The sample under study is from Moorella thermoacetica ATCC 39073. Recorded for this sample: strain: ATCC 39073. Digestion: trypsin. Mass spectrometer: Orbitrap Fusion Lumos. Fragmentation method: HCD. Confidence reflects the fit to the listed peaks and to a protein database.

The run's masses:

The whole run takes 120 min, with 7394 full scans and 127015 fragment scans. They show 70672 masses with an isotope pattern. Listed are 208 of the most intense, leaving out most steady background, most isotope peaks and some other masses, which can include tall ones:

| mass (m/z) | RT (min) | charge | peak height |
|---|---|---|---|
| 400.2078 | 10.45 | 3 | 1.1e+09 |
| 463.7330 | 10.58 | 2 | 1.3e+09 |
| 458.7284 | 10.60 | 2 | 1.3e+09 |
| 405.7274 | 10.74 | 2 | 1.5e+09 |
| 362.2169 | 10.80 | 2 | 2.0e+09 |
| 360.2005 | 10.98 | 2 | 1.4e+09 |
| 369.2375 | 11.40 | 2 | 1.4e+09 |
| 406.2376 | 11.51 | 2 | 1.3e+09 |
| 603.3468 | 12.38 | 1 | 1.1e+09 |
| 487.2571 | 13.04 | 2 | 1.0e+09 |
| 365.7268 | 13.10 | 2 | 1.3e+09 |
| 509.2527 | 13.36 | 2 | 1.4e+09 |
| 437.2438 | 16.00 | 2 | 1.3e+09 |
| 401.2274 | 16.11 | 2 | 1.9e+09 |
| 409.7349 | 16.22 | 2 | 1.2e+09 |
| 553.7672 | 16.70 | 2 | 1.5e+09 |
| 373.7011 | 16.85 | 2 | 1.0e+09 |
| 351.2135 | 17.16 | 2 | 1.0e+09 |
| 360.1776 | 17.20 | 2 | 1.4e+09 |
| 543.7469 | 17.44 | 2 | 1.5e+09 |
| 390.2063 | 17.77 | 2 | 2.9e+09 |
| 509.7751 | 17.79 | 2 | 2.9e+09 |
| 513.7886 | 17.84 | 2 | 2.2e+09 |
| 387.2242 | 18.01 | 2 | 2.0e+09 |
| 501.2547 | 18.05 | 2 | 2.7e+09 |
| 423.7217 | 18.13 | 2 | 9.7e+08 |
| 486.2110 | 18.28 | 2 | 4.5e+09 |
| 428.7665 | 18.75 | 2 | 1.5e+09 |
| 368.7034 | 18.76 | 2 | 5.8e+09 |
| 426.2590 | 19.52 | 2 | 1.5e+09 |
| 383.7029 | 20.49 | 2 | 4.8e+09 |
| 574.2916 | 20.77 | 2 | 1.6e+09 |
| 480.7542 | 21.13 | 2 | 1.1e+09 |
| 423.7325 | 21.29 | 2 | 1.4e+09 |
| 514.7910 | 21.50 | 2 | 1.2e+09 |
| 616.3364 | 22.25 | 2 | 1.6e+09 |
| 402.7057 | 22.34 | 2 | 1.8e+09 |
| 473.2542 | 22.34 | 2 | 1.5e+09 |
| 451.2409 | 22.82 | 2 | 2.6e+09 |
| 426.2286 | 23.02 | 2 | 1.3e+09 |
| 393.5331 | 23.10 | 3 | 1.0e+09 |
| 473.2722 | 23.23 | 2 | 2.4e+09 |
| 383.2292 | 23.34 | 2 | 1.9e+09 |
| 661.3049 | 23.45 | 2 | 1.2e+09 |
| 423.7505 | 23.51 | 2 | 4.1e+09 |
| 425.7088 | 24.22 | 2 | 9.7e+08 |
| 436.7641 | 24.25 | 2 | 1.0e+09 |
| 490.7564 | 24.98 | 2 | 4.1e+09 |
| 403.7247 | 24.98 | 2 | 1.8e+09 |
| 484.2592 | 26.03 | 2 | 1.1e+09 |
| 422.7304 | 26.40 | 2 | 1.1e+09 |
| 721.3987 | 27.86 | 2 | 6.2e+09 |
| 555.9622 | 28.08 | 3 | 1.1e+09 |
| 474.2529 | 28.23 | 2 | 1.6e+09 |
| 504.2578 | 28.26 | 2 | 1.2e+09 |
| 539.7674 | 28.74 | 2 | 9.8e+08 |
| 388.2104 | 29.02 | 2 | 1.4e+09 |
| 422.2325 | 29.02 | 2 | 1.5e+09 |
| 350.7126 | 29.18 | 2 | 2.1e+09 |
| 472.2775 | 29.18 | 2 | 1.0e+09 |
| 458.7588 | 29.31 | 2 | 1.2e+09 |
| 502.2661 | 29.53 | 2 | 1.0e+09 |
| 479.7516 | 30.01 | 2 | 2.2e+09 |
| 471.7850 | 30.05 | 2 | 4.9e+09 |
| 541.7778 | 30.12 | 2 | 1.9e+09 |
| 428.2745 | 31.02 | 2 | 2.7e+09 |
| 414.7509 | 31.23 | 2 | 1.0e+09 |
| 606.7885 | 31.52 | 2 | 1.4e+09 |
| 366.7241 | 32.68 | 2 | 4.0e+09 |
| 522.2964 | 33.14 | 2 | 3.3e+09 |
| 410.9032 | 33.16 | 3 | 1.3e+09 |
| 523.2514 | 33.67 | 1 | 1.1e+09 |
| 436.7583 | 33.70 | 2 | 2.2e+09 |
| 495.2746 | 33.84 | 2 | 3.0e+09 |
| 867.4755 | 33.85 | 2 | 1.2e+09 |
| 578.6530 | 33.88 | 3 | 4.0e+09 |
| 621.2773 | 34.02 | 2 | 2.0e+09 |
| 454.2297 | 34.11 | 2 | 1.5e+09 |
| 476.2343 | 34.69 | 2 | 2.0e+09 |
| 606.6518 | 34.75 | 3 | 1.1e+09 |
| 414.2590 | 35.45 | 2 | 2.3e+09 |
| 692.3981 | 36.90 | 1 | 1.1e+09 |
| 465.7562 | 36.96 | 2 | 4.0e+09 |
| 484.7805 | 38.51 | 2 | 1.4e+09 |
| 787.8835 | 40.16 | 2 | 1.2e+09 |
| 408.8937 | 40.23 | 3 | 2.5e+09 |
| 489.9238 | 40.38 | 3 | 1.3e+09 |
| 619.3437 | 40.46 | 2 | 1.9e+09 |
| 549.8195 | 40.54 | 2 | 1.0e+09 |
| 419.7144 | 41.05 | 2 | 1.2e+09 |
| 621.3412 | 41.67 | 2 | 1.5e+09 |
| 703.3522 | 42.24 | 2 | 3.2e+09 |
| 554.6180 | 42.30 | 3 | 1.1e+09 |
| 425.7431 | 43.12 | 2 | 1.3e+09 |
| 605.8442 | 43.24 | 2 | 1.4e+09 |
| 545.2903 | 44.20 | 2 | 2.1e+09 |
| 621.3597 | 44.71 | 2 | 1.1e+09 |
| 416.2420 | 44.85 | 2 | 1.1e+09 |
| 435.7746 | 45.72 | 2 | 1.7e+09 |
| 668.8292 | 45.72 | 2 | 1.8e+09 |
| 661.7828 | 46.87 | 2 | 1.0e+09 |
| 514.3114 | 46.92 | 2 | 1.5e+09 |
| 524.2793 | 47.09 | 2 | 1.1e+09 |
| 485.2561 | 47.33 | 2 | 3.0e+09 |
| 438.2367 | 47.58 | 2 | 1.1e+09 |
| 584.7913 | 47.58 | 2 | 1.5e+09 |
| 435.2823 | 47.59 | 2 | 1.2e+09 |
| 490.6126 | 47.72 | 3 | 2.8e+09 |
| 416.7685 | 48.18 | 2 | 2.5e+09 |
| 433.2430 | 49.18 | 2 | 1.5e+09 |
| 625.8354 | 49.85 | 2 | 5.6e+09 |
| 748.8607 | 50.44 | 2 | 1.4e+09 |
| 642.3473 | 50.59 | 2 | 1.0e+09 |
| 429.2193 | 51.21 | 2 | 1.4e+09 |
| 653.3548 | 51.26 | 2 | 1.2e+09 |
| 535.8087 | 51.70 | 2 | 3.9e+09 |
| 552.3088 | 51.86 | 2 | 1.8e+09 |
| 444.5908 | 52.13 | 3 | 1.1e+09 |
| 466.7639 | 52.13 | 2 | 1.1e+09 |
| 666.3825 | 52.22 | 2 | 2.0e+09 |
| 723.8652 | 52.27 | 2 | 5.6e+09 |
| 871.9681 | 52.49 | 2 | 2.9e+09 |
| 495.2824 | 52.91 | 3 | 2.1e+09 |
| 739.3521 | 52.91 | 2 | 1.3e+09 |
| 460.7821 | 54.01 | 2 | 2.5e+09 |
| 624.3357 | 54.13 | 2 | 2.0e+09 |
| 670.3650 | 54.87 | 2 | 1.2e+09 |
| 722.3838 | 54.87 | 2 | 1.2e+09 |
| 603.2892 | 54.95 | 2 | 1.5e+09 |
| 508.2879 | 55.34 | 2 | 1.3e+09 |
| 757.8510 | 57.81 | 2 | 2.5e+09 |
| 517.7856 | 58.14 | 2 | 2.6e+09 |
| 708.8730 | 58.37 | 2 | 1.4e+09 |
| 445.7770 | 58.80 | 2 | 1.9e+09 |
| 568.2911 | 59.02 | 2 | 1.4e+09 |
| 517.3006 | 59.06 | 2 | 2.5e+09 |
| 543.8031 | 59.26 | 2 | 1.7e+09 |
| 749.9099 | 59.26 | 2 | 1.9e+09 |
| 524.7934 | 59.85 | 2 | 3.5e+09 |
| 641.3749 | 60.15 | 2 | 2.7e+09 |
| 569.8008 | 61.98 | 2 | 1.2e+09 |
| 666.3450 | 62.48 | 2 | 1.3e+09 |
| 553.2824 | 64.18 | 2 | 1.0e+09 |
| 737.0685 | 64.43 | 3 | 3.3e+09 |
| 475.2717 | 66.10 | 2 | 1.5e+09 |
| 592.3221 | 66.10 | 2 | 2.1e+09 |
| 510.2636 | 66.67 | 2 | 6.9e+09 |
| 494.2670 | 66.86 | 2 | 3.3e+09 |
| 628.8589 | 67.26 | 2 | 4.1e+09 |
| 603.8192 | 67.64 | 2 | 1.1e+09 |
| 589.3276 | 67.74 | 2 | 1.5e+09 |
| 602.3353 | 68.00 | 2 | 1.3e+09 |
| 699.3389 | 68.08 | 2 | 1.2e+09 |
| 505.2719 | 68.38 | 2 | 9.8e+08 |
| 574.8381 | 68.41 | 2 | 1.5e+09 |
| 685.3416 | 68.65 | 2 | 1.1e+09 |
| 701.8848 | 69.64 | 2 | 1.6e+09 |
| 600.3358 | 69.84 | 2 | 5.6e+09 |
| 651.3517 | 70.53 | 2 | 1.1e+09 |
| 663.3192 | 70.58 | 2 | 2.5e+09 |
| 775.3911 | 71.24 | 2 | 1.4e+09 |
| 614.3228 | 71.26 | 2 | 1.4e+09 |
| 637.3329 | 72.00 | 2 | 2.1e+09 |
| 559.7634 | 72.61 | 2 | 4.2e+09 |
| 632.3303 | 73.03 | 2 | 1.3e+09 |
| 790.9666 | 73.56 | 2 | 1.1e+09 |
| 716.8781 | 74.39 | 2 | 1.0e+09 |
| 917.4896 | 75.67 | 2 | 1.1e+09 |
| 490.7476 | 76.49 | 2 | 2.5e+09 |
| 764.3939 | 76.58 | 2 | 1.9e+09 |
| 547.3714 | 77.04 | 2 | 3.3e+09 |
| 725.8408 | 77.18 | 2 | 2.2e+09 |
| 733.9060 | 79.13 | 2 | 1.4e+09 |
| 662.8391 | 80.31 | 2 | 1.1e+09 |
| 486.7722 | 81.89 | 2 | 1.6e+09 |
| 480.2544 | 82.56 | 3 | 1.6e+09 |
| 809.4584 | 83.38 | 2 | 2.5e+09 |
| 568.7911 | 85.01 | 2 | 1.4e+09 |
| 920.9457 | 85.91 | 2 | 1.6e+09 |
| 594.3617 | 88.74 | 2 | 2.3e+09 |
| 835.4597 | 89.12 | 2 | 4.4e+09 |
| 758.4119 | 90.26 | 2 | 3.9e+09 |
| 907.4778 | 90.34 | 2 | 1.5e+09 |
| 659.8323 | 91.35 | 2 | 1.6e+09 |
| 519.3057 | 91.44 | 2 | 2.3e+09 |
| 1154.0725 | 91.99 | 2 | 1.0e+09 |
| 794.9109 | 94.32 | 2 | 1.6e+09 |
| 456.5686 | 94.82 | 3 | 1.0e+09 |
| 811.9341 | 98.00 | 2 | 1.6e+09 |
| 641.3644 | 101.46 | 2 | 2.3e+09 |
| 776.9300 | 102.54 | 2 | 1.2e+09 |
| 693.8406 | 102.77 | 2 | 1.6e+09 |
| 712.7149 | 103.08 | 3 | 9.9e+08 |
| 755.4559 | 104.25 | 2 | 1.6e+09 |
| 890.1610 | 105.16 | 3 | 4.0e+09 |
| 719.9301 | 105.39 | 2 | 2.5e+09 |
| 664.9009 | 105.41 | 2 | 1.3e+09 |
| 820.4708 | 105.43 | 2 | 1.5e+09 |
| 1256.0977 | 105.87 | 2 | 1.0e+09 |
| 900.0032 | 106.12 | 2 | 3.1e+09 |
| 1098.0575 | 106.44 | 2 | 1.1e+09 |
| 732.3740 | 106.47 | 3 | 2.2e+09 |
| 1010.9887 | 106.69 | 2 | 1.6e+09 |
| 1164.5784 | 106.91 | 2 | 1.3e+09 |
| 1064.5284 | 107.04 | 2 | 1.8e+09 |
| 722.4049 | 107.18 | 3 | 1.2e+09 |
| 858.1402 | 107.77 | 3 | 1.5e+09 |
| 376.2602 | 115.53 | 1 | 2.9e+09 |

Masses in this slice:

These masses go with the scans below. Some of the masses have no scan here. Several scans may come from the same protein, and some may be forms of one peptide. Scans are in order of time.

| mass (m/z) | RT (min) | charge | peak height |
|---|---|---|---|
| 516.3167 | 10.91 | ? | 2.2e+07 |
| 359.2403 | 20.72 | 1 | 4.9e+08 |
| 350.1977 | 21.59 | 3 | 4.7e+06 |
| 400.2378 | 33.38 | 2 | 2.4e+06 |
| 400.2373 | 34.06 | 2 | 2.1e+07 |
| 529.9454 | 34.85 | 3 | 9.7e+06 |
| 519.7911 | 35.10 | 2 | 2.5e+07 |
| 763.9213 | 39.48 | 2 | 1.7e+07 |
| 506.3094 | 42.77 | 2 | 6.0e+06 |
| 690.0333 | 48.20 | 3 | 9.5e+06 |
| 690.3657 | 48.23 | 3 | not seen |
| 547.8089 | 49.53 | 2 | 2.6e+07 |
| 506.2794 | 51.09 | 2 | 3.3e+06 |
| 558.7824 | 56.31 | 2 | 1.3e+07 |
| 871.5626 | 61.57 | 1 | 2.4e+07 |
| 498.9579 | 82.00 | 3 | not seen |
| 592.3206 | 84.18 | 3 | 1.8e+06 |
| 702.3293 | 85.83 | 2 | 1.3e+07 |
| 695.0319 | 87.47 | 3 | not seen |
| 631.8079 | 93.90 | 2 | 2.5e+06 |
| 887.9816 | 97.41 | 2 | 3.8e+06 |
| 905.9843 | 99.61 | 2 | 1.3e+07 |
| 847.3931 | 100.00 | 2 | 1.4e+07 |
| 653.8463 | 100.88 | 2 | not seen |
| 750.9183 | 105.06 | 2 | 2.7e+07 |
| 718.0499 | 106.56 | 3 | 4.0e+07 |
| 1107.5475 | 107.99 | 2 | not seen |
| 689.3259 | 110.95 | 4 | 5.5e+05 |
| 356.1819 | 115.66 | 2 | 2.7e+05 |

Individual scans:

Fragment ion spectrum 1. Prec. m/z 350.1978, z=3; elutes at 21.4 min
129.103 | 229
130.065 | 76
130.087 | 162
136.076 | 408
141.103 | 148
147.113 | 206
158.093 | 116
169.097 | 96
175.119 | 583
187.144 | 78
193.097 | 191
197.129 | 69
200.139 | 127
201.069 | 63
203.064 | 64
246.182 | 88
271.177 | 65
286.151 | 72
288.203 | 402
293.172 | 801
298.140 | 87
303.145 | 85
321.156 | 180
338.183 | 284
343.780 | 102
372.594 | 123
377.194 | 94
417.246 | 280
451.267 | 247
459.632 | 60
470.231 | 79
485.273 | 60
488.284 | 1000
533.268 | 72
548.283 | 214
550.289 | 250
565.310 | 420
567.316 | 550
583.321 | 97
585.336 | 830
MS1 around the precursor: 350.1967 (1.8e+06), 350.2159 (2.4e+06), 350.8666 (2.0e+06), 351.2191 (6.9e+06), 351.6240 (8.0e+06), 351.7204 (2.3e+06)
Identified fragments:
129.103,y1-H2O
130.087,y1-NH3
136.076,Imm-Y
147.113,y1
193.097,a2
246.182,y2
377.194,b3
Peptide call: GYRPSELVK
Estimated confidence: 90%
From: Elongation factor 4 (lepA, Q2RKX8)

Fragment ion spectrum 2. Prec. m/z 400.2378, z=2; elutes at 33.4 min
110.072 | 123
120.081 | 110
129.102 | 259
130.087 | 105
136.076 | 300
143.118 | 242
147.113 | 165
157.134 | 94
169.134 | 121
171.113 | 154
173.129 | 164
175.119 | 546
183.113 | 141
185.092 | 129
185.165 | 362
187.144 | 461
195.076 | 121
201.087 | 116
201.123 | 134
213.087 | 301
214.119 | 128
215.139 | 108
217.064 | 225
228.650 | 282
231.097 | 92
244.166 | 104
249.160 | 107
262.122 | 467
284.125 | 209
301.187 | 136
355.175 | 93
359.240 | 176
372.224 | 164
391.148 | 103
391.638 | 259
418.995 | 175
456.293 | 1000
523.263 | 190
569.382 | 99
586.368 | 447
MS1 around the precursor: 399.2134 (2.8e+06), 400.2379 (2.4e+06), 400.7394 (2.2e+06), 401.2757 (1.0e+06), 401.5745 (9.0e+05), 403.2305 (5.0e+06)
Identified fragments:
175.119,y1
213.087,b2-H2O
228.650,y4²⁺
231.097,b2
359.240,y3
456.293,y4
569.382,y5
Peptide call: ETIPALR
Estimated confidence: 55%
From: Elongation factor 4 (lepA, Q2RKX8), if the peptide is right

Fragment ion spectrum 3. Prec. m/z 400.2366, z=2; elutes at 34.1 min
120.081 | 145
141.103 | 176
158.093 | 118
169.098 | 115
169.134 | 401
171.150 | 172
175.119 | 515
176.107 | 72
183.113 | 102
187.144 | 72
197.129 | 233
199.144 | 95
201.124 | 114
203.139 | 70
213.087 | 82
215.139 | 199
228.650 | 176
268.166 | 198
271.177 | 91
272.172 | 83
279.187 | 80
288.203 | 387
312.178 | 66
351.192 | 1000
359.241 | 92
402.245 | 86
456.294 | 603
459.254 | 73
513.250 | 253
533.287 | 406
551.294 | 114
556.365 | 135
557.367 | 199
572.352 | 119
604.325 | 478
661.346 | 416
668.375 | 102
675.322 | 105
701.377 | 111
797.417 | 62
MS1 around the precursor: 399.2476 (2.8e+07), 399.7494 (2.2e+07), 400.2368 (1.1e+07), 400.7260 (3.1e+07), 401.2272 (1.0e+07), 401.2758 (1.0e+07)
Identified fragments:
158.093,y1-NH3
175.119,y1
213.087,b2-H2O
228.650,y4²⁺
271.177,y2-NH3
288.203,y2
359.241,y3
456.294,y4
Peptide call: ETIPALR
Estimated confidence: 85%
From: Elongation factor 4 (lepA, Q2RKX8)

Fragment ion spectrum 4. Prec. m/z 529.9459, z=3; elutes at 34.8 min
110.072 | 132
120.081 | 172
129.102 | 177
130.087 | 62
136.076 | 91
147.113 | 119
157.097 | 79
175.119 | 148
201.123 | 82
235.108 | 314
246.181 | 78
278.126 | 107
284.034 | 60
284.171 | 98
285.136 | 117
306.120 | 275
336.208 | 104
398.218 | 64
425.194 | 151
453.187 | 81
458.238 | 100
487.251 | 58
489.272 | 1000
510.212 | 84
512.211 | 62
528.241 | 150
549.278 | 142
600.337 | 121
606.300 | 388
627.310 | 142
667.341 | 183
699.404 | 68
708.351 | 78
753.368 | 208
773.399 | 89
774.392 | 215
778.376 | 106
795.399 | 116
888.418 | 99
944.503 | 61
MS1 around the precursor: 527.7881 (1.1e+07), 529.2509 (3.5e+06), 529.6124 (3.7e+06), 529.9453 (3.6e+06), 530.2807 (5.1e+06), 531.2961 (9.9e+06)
Identified fragments: -
Peptide call: unassigned
Some peaks fit a peptide that may have been co-isolated: KKDDLVNFVDEHK [z=3] - y1 147.113, y2 284.171, b4 487.251, y4 528.241, b5 600.337, y5 627.310, b6 699.404, y7 888.418

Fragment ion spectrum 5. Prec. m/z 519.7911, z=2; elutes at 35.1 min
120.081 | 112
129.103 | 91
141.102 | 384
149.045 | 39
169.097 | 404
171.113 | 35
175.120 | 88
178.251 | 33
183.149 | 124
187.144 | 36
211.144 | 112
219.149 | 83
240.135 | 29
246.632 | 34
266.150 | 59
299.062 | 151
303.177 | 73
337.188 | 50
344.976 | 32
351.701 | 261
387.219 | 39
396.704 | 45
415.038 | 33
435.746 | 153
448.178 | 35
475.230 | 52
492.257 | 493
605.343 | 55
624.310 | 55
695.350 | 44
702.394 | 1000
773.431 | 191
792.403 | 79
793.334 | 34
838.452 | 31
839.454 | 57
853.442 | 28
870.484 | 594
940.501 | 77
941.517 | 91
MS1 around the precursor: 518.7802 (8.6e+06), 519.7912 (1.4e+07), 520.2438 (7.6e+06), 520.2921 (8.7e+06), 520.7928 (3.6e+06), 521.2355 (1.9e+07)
Identified fragments:
141.102,a2
169.097,b2
175.120,y1
183.149,internal-PL-CO
211.144,internal-PL
240.135,internal-APA
266.150,b3
303.177,y5²⁺
337.188,b4
351.701,y6²⁺
387.219,y7²⁺
435.746,y8²⁺
475.230,y4-NH3
492.257,y4
605.343,y5
702.394,y6
773.431,y7
870.484,y8
941.517,y9
Peptide call: PAPAPLPGYR
Estimated confidence: 99%
From: Elongation factor 4 (lepA, Q2RKX8)

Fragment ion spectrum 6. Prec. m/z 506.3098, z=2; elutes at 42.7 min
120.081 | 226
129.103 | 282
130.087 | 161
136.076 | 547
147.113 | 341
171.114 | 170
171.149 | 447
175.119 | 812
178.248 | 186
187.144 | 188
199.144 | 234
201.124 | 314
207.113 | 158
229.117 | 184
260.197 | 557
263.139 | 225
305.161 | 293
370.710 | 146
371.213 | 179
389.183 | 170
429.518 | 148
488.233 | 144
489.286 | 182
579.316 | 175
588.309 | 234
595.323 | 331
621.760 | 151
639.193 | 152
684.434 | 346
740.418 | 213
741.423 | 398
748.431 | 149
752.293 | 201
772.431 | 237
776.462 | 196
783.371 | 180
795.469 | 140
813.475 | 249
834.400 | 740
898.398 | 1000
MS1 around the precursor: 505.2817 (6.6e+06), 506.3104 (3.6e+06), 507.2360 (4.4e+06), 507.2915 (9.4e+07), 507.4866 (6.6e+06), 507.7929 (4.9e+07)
Identified fragments:
129.103,y1-H2O
130.087,y1-NH3
147.113,y1
171.149,a2
199.144,b2
260.197,y2
684.434,y6
795.469,y7-H2O
813.475,y7
Peptide call: VVEPEVVLK
Estimated confidence: 99%
From: Heavy-metal chelation domain-containing protein (Moth_1428, Q2RIJ8)

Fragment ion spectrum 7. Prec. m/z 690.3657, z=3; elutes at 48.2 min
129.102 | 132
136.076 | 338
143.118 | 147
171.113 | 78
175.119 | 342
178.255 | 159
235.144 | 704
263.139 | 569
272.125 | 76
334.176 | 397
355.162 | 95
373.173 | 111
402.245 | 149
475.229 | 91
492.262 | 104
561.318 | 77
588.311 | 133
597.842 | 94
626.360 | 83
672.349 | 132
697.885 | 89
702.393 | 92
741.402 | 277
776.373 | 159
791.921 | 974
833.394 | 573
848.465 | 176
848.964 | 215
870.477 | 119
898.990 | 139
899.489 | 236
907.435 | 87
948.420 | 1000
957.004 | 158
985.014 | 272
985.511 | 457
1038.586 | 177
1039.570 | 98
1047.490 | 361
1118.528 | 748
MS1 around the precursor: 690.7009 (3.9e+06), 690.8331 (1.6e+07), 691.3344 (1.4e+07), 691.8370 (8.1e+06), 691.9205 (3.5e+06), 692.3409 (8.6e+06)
Identified fragments:
129.102,a2
136.076,Imm-Y
175.119,y1
272.125,b3
355.162,b4-H2O
373.173,b4
475.229,y4-NH3
492.262,y4
588.311,y5-NH3
597.842,y11²⁺
697.885,y13²⁺
702.393,y6
741.402,y14²⁺
791.921,y15²⁺
848.465,y16²⁺
848.964,y16²⁺ isotope
870.477,y8
898.990,y17²⁺
899.489,y17²⁺ isotope
985.014,y19²⁺
985.511,y19²⁺ isotope
1038.586,y10
Peptide call: VGDTITSAERPAPAPLPGYR picked at isotope +1
Estimated confidence: 99%
From: Elongation factor 4 (lepA, Q2RKX8)

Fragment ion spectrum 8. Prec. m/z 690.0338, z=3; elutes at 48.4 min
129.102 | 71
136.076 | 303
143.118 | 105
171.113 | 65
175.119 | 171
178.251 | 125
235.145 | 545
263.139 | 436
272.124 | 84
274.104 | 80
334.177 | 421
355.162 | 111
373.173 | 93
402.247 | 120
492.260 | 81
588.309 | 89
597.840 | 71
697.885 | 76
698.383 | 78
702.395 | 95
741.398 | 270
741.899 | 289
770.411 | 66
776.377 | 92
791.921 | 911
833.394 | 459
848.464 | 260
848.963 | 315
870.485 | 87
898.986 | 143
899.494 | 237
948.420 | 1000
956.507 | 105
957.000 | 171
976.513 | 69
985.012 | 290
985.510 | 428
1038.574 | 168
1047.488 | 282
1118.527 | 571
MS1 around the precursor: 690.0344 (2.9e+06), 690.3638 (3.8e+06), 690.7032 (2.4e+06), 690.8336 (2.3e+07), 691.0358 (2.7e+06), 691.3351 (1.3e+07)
Compared with scan 5, the neutral mass is about 1029.51 Da heavier. The peaks in common include that scan's y1, y4, y6 and y8.
Identified fragments:
129.102,a2
136.076,Imm-Y
175.119,y1
272.124,b3
274.104,internal-GDT
355.162,b4-H2O
373.173,b4
492.260,y4
597.840,y11²⁺
697.885,y13²⁺
698.383,y13²⁺ isotope
702.395,y6
741.398,y14²⁺
741.899,y14²⁺ isotope
791.921,y15²⁺
848.464,y16²⁺
848.963,y16²⁺ isotope
870.485,y8
898.986,y17²⁺
899.494,y17²⁺ isotope
956.507,y18²⁺
985.012,y19²⁺
985.510,y19²⁺ isotope
1038.574,y10
Peptide call: VGDTITSAERPAPAPLPGYR
Estimated confidence: 99%
From: Elongation factor 4 (lepA, Q2RKX8)

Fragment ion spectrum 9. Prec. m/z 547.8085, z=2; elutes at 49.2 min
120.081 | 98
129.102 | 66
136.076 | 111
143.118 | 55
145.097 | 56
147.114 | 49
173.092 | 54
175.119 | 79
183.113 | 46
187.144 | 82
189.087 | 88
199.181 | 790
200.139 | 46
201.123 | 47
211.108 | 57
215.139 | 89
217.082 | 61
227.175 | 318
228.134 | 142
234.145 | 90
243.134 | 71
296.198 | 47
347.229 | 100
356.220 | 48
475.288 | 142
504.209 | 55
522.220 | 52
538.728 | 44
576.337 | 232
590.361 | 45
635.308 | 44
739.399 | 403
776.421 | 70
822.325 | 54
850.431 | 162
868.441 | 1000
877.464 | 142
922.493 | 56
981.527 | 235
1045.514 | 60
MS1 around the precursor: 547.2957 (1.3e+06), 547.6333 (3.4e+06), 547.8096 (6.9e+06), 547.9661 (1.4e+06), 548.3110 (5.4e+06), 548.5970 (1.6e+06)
Identified fragments:
129.102,y1-H2O
136.076,Imm-Y
147.114,y1
183.113,internal-LS-H2O
199.181,a2
201.123,internal-LS
215.139,internal-LE-CO
227.175,b2
234.145,y2
243.134,internal-LE
347.229,y3
356.220,b3
475.288,y5
576.337,y6
739.399,y7
850.431,y8-H2O
868.441,y8
981.527,y9
Peptide call: LLEYTGALSK
Estimated confidence: 99%
From: Elongation factor 4 (lepA, Q2RKX8)

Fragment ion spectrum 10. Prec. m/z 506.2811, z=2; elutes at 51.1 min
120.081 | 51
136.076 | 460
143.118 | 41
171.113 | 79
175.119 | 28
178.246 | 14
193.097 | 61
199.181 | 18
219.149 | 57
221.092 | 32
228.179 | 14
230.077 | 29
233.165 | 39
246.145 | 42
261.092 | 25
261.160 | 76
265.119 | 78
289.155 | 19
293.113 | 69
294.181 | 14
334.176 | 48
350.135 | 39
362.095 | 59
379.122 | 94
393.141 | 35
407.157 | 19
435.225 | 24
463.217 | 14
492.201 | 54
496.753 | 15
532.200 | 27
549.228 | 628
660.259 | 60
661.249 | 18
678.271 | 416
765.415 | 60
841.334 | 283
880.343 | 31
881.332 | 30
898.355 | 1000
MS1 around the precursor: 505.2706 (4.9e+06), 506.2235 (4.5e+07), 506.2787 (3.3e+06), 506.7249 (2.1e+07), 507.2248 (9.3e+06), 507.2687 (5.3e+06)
Identified fragments:
120.081,Imm-F
219.149,a2
294.181,y2
334.176,b3
435.225,a4
463.217,b4
765.415,y7
Peptide call: FVSEGVVFK
Estimated confidence: 90%
From: Heavy-metal chelation domain-containing protein (Moth_1428, Q2RIJ8)

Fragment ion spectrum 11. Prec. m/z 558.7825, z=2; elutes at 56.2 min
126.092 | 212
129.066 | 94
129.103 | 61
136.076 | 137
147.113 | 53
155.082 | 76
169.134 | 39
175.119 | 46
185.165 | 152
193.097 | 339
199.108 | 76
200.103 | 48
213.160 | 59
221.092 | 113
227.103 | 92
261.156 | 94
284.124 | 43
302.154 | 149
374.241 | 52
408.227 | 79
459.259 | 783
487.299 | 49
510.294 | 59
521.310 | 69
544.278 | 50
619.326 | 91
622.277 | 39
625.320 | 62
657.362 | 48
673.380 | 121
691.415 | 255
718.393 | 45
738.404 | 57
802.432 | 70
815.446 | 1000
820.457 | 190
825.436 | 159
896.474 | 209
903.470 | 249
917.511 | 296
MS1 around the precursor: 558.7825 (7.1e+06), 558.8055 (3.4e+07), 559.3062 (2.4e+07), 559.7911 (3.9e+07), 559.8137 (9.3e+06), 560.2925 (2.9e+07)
Identified fragments:
129.103,y1-H2O
136.076,Imm-Y
147.113,y1
193.097,a2
221.092,b2
510.294,y4
625.320,y5
738.404,y6
825.436,y7
896.474,y8
Peptide call: GYASLDYSLK
Estimated confidence: 99%
From: Elongation factor 4 (lepA, Q2RKX8)
Further peaks fit a co-eluting peptide: AGAPEGLFLNK [z=2] - b2 129.066, b3 200.103, y2 261.156, y3 374.241, y4 521.310, y6 691.415, y7 820.457, y8 917.511

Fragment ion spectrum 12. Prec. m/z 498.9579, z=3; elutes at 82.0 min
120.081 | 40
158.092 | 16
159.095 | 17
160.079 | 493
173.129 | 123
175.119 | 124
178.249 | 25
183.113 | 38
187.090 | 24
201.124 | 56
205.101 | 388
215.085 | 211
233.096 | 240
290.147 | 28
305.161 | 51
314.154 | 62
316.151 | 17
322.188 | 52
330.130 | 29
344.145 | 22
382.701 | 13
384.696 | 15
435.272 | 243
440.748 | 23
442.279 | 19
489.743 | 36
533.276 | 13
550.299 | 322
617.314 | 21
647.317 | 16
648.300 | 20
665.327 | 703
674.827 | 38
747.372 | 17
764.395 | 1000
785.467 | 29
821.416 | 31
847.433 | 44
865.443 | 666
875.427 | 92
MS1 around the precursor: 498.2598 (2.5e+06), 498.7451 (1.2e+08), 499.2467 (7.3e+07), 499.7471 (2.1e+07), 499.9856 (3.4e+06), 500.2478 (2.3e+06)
Identified fragments:
120.081,Imm-F
158.092,y1-NH3
175.119,y1
442.279,y4
785.467,y7
Peptide call: VAVVGHFPFVPGLR
Estimated confidence: 40%
From: Heavy-metal chelation domain-containing protein (Moth_1428, Q2RIJ8), if the peptide is right
Further peaks fit a co-eluting peptide: MTVDDLFR [z=2] - b2 233.096, y2 322.188, y3 435.272, y4 550.299, y5 665.327, y6 764.395, y7 865.443

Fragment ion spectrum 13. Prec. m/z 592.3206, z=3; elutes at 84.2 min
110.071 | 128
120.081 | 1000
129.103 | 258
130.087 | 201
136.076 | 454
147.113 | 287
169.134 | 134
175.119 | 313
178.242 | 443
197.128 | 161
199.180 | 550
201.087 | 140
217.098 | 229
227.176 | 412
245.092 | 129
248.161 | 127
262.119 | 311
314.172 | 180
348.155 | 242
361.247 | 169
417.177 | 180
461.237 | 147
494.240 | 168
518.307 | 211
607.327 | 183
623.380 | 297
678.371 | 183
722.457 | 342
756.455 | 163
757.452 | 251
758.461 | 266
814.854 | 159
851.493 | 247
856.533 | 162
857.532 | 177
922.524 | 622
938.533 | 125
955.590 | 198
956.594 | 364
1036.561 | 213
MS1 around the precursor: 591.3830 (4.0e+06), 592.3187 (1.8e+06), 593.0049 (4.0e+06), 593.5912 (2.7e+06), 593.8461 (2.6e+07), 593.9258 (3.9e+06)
Identified fragments: -
Peptide call: not identified
Some peaks fit a peptide that may have been co-isolated: FNAEVYVLTK [z=2] - y1 147.113, y2 248.161, b2 262.119, y3 361.247, y5 623.380, y7 851.493, y8 922.524, y9 1036.561

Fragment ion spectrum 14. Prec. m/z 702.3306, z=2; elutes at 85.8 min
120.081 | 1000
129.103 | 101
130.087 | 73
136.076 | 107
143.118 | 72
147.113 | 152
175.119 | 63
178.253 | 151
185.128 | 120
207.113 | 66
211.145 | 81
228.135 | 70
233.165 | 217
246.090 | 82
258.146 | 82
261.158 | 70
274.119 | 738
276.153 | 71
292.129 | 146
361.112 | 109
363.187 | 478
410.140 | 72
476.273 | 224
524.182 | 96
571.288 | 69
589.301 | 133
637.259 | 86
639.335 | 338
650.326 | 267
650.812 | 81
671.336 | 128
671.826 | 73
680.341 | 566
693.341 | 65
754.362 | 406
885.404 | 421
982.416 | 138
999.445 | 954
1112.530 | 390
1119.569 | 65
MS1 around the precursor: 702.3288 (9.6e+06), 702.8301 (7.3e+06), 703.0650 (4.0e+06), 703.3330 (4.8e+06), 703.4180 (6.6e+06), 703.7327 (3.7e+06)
Identified fragments:
120.081,Imm-F
129.103,y1-H2O
130.087,y1-NH3
136.076,Imm-Y
147.113,y1
228.135,internal-LN
233.165,internal-FL-CO
246.090,internal-NM
258.146,y2-H2O
261.158,internal-FL
274.119,b3-H2O
276.153,y2
292.129,b3
363.187,y3
410.140,internal-MDY
476.273,y4
524.182,internal-NMDY
639.335,y5
754.362,y6
885.404,y7
982.416,y8-NH3
999.445,y8
1112.530,y9
Peptide call: GSFLNMDYLSEK
Estimated confidence: 99%
From: Elongation factor 4 (lepA, Q2RKX8)

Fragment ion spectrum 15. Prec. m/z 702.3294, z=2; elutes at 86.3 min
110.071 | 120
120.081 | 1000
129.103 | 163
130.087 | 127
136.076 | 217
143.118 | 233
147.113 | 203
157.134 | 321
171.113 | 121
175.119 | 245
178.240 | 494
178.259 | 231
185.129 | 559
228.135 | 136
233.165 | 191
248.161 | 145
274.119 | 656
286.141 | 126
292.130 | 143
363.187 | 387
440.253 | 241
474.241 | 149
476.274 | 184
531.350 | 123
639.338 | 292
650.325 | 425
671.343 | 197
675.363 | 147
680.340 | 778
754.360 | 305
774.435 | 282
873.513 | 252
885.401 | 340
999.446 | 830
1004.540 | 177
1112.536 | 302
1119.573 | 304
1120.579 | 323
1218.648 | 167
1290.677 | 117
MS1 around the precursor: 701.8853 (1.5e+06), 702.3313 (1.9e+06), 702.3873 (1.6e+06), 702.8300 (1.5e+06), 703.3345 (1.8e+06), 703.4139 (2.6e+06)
The same precursor as scan 14 and at about the same time. Recurring here: that scan's y1, y3, y4, y5, y6, y7, y8 and y9.
Identified fragments:
120.081,Imm-F
129.103,y1-H2O
130.087,y1-NH3
136.076,Imm-Y
147.113,y1
228.135,internal-LN
274.119,b3-H2O
292.130,b3
363.187,y3
476.274,y4
639.338,y5
754.360,y6
885.401,y7
999.446,y8
1112.536,y9
Peptide call: GSFLNMDYLSEK
Estimated confidence: 99%
From: Elongation factor 4 (lepA, Q2RKX8)
Further peaks fit a co-eluting peptide: IAVDMVNEGLITK [z=2] - b2 185.129, y2 248.161, y5 531.350, y7 774.435, y8 873.513, y10 1119.573, y11 1218.648

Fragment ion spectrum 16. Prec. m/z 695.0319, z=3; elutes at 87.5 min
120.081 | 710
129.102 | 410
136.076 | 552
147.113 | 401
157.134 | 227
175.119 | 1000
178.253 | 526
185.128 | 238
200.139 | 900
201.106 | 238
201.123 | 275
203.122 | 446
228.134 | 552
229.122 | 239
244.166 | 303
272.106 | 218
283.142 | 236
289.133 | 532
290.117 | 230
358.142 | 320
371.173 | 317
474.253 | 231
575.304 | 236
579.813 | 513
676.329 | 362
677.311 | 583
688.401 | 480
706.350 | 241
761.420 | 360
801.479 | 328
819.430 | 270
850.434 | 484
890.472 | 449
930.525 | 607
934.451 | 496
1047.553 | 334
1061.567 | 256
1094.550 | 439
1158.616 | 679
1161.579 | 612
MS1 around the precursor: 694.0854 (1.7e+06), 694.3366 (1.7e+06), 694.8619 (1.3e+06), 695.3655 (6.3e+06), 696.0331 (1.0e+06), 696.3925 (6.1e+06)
Identified fragments:
120.081,Imm-F
129.102,y1-H2O
147.113,y1
244.166,y2
474.253,b8²⁺
761.420,y7
850.434,b7
890.472,y8
1094.550,b9
Peptide call: LIDHIEEPFVEATIMTPK
Estimated confidence: 90%
From: Elongation factor 4 (lepA, Q2RKX8)

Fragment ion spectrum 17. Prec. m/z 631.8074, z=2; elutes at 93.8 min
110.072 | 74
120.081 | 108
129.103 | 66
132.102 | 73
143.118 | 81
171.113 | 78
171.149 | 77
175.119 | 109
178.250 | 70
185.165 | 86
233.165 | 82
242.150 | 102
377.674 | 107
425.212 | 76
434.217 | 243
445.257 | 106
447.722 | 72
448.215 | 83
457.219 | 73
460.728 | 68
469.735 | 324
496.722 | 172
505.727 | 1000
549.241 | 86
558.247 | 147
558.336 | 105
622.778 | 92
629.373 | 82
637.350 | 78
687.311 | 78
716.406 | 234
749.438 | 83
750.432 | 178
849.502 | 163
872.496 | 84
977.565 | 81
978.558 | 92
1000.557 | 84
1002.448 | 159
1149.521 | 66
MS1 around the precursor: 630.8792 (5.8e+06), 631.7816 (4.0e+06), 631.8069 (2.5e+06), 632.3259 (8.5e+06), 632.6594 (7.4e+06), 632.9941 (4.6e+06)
Identified fragments:
120.081,Imm-F
175.119,y1
233.165,a2
425.212,y3
687.311,y5
1002.448,y8
1149.521,y9
Peptide call: IFDSIFDSYR
Estimated confidence: 90%
From: Elongation factor 4 (lepA, Q2RKX8)

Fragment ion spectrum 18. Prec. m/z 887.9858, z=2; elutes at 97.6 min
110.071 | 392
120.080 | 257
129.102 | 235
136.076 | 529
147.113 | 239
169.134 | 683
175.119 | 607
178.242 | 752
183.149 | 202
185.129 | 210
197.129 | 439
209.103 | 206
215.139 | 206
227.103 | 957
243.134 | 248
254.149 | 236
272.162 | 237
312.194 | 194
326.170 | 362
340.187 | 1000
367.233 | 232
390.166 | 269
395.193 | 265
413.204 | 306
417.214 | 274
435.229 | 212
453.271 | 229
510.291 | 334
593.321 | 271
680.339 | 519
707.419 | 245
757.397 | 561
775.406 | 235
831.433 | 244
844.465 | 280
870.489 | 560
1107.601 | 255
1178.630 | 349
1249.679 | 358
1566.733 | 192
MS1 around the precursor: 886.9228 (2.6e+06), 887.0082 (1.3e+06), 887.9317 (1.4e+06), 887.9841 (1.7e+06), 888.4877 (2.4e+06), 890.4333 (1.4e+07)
Identified fragments:
120.080,Imm-F
129.102,y1-H2O
147.113,y1
169.134,a2
197.129,b2
254.149,internal-SLA-H2O
272.162,internal-SLA
326.170,b3
395.193,b4-H2O
413.204,b4
1107.601,y11
1178.630,y12
1249.679,y13
Peptide call: PVESLAAGEVGFLSASIK
Estimated confidence: 90%
From: Elongation factor 4 (lepA, Q2RKX8)

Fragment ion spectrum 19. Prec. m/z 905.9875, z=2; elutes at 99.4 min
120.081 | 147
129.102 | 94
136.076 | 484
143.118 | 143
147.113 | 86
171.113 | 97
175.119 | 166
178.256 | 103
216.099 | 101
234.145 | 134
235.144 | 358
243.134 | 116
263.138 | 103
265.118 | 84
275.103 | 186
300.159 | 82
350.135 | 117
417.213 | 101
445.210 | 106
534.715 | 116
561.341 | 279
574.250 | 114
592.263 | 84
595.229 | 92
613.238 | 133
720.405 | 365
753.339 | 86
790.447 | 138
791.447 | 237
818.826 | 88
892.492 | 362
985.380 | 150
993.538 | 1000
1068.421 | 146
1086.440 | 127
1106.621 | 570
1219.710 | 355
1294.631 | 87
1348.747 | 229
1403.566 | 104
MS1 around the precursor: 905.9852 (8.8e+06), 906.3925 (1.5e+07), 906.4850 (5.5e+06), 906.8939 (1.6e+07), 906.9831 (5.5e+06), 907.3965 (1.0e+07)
Identified fragments:
136.076,Imm-Y
143.118,internal-GL-CO
171.113,internal-GL
175.119,y1
235.144,internal-VY-CO
243.134,internal-LE
263.138,internal-VY
265.118,a2
275.103,b2-H2O
350.135,b3
445.210,b4-H2O
574.250,b5-H2O
592.263,b5
720.405,y6
791.447,y7
892.492,y8
993.538,y9
1106.621,y10
1219.710,y11
1348.747,y12
Peptide call: EYGLELITTAPSVVYR
Estimated confidence: 99%
From: Elongation factor 4 (lepA, Q2RKX8)

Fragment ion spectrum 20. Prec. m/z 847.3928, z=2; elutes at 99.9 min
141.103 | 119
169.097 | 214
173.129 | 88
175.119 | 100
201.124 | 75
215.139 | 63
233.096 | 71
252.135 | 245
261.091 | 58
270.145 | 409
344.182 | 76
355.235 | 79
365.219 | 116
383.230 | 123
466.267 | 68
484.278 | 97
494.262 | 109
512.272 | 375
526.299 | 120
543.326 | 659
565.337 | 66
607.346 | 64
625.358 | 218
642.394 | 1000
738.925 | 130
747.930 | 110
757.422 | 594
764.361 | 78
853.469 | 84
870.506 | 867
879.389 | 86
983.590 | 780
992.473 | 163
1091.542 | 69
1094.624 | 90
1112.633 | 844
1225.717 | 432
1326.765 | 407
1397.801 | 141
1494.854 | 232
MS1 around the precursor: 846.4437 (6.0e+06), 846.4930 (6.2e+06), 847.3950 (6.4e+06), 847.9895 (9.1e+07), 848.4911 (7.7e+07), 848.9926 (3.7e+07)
Identified fragments:
175.119,y1
233.096,a2
261.091,b2
764.361,y6
879.389,y7
992.473,y8
1091.542,y9
Peptide call: EMVDQVLDTMDLER
Estimated confidence: 90%
From: Elongation factor 4 (lepA, Q2RKX8)
Further peaks fit a co-eluting peptide: VTPATLEIIDVPGLTR [z=2] - b2 201.124, y5 543.326, y6 642.394, y7 757.422, y8 870.506, y9 983.590, y10 1112.633, y11 1225.717, y12 1326.765, y13 1397.801, y14 1494.854

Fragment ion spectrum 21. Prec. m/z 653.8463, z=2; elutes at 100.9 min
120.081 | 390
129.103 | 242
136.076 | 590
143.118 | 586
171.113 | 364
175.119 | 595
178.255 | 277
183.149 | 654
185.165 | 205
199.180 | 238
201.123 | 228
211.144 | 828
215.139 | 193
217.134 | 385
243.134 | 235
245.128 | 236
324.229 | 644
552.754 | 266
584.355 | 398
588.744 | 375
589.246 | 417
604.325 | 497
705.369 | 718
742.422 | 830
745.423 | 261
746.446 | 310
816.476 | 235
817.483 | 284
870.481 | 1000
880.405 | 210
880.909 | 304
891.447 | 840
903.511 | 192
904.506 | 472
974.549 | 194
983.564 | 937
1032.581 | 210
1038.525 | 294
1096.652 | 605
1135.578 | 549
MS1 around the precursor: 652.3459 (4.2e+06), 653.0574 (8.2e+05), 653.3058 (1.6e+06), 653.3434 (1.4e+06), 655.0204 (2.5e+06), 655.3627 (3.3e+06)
Identified fragments:
120.081,Imm-F
143.118,a2
171.113,b2
175.119,y1
245.128,y2-NH3
604.325,y5
705.369,y6
891.447,y7
1038.525,y8
1135.578,y9
Peptide call: IGPFWTGVWSR picked at isotope +1
Estimated confidence: 99%
From: Heavy-metal chelation domain-containing protein (Moth_1428, Q2RIJ8)

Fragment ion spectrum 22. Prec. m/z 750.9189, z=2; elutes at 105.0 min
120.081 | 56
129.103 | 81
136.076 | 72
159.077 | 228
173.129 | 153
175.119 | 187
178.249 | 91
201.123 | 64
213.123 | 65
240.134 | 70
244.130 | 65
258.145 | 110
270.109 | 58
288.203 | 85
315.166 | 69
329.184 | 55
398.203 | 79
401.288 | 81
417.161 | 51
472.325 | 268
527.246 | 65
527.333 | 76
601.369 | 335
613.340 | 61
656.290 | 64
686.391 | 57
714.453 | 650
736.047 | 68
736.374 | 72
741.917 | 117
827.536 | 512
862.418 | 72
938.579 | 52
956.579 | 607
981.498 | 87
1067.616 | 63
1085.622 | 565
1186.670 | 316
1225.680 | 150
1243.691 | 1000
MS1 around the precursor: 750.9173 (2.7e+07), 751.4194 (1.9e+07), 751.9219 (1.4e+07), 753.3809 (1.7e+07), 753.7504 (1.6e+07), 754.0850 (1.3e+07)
Identified fragments:
159.077,b2
175.119,y1
240.134,b3-H2O
258.145,b3
288.203,y2
315.166,b4
398.203,b5-H2O
401.288,y3
417.161,internal-GTEE
472.325,y4
527.246,b6-H2O
601.369,y5
613.340,y11-H2O²⁺
656.290,b7-H2O
714.453,y6
741.917,precursor-H2O²⁺
827.536,y7
956.579,y8
1067.616,y9-H2O
1085.622,y9
1186.670,y10
1225.680,y11-H2O
1243.691,y11
Peptide call: TGVGTEEILEAIIR
Estimated confidence: 99%
From: Elongation factor 4 (lepA, Q2RKX8)

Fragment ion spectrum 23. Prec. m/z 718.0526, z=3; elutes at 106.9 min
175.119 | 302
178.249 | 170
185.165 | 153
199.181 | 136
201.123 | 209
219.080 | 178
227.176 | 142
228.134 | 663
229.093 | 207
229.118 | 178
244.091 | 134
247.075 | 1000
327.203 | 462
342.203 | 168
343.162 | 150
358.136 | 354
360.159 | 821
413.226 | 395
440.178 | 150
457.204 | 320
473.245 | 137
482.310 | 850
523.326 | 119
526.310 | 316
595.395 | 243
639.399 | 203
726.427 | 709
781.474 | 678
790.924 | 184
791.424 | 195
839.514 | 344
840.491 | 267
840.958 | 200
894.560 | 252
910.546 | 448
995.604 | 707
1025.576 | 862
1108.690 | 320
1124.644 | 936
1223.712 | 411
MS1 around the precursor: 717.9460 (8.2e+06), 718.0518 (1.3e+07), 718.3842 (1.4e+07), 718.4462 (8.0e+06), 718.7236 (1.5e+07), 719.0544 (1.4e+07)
Identified fragments:
175.119,y1
199.181,internal-IL-CO
201.123,internal-LS
219.080,a2
227.176,internal-IL
229.093,internal-NN
229.118,internal-DI
244.091,internal-NE
247.075,b2
342.203,internal-DIL
343.162,internal-NEV
358.136,internal-NNE
360.159,b3
413.226,y3
457.204,internal-VNNE
473.245,b4
526.310,y4
639.399,y5
726.427,y6
790.924,y14²⁺
791.424,y14²⁺ isotope
839.514,y7
910.546,y8
1025.576,y9
1124.644,y10
1223.712,y11
Peptide call: MDILVNNEVVDALSLITHR
Estimated confidence: 99%
From: Elongation factor 4 (lepA, Q2RKX8)
Further peaks fit a co-eluting peptide: LNVITIWLPPLR [z=2] - b2 228.134, b3 327.203, y4 482.310, y5 595.395, y6 781.474, y7 894.560, y8 995.604, y9 1108.690

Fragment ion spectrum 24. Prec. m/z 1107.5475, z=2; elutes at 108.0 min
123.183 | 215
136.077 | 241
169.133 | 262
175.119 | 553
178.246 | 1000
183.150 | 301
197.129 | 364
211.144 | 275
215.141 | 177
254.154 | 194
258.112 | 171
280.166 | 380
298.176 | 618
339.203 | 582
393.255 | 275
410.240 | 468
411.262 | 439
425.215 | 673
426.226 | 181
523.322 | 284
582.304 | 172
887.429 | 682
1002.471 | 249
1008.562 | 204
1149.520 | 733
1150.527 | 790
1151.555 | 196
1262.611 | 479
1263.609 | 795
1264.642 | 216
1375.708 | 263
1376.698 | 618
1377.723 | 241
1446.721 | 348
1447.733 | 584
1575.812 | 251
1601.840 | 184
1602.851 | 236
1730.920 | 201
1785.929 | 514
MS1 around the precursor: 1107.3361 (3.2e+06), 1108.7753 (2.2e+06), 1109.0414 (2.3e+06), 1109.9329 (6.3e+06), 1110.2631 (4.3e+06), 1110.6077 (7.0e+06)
Against scan 17, this peptide measures about 951.48 Da heavier. Recurring here: scan 17's y1, y3, y8 and y9.
Identified fragments:
136.077,Imm-Y
175.119,y1
339.203,internal-PLQ
410.240,internal-APLQ
425.215,y3
523.322,internal-PLQAL
887.429,y7
1002.471,y8
1149.520,y9
1150.527,y9 isotope
1262.611,y10
1375.708,y11
1446.721,y12
1447.733,y12 isotope
Peptide call: GDGEAPLQALIFDSIFDSYR
Estimated confidence: 90%
From: Elongation factor 4 (lepA, Q2RKX8)

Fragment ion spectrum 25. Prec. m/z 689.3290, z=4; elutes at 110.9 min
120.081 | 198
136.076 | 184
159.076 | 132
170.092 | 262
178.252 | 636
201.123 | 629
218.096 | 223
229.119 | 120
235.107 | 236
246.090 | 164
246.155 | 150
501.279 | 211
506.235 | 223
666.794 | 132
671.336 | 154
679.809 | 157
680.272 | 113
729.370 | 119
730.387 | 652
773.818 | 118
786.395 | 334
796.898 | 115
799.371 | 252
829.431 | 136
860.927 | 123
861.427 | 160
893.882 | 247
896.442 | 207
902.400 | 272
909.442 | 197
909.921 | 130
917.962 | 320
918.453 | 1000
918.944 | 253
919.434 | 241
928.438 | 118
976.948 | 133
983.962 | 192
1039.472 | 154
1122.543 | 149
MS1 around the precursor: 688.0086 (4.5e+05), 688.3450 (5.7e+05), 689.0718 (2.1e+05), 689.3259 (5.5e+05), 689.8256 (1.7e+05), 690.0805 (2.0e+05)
Identified fragments: -
Peptide call: no peptide assigned

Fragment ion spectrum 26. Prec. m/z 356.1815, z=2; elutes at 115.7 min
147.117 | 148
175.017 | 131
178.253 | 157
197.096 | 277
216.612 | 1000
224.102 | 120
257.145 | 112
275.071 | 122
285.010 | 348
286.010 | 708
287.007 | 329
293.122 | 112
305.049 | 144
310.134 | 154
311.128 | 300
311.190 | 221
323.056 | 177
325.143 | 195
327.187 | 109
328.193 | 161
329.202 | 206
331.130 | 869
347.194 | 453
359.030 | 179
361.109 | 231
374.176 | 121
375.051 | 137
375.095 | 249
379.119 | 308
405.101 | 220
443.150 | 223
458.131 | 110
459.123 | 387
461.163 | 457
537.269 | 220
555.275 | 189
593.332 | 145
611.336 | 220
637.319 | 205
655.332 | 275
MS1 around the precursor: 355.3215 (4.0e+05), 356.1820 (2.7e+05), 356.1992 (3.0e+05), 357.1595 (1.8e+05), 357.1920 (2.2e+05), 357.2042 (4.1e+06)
Identified fragments: -
Peptide call: no reliable match

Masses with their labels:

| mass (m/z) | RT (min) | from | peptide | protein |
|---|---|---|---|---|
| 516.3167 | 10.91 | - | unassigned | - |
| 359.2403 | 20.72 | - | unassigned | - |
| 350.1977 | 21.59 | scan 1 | GYRPSELVK | lepA |
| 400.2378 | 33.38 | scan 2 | ETIPALR (uncertain) | lepA, if the peptide is right |
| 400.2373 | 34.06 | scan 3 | ETIPALR | lepA |
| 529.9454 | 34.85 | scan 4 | unassigned | - |
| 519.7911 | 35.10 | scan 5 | PAPAPLPGYR | lepA |
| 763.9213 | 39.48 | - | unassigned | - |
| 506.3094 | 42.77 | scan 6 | VVEPEVVLK | Heavy-metal chelation domain-containing protein (Q2RIJ8) |
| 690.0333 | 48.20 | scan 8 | VGDTITSAERPAPAPLPGYR | lepA |
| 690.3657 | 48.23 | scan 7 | VGDTITSAERPAPAPLPGYR picked at isotope +1 | lepA |
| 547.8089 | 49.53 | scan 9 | LLEYTGALSK | lepA |
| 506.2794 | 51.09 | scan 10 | FVSEGVVFK | Heavy-metal chelation domain-containing protein (Q2RIJ8) |
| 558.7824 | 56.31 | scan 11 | GYASLDYSLK | lepA |
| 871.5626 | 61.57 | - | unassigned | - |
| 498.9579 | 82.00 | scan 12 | VAVVGHFPFVPGLR (only a guess) | Heavy-metal chelation domain-containing protein (Q2RIJ8), if the peptide is right |
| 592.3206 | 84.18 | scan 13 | unassigned | - |
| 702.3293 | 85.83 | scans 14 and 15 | GSFLNMDYLSEK | lepA |
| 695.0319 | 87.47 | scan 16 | LIDHIEEPFVEATIMTPK | lepA |
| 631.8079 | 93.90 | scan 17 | IFDSIFDSYR | lepA |
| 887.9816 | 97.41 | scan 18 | PVESLAAGEVGFLSASIK | lepA |
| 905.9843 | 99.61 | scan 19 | EYGLELITTAPSVVYR | lepA |
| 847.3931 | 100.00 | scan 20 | EMVDQVLDTMDLER | lepA |
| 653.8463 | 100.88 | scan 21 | IGPFWTGVWSR picked at isotope +1 | Heavy-metal chelation domain-containing protein (Q2RIJ8) |
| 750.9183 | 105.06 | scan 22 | TGVGTEEILEAIIR | lepA |
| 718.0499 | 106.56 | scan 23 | MDILVNNEVVDALSLITHR | lepA |
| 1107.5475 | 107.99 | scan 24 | GDGEAPLQALIFDSIFDSYR | lepA |
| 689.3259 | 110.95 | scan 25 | unassigned | - |
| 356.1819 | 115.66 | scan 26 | unassigned | - |

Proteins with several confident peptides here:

- Scans 1, 3, 5, 7, 8, 9, 11, 14, 15, 16, 17, 18, 19, 20, 22, 23 and 24: 15 peptides of Elongation factor 4 (lepA, Q2RKX8). These scans cover residues 28-37, 39-52, 169-182, 189-208, 250-267, 274-293, 362-377, 399-416, 431-442, 469-506 and 545-551 of its 602 residues. Scan 2 may belong here too.
- Scans 6, 10 and 21: 3 peptides of Heavy-metal chelation domain-containing protein (Moth_1428, Q2RIJ8). These scans cover residues 22-32 and 210-227 of its 245 residues. Scan 12 may belong here too.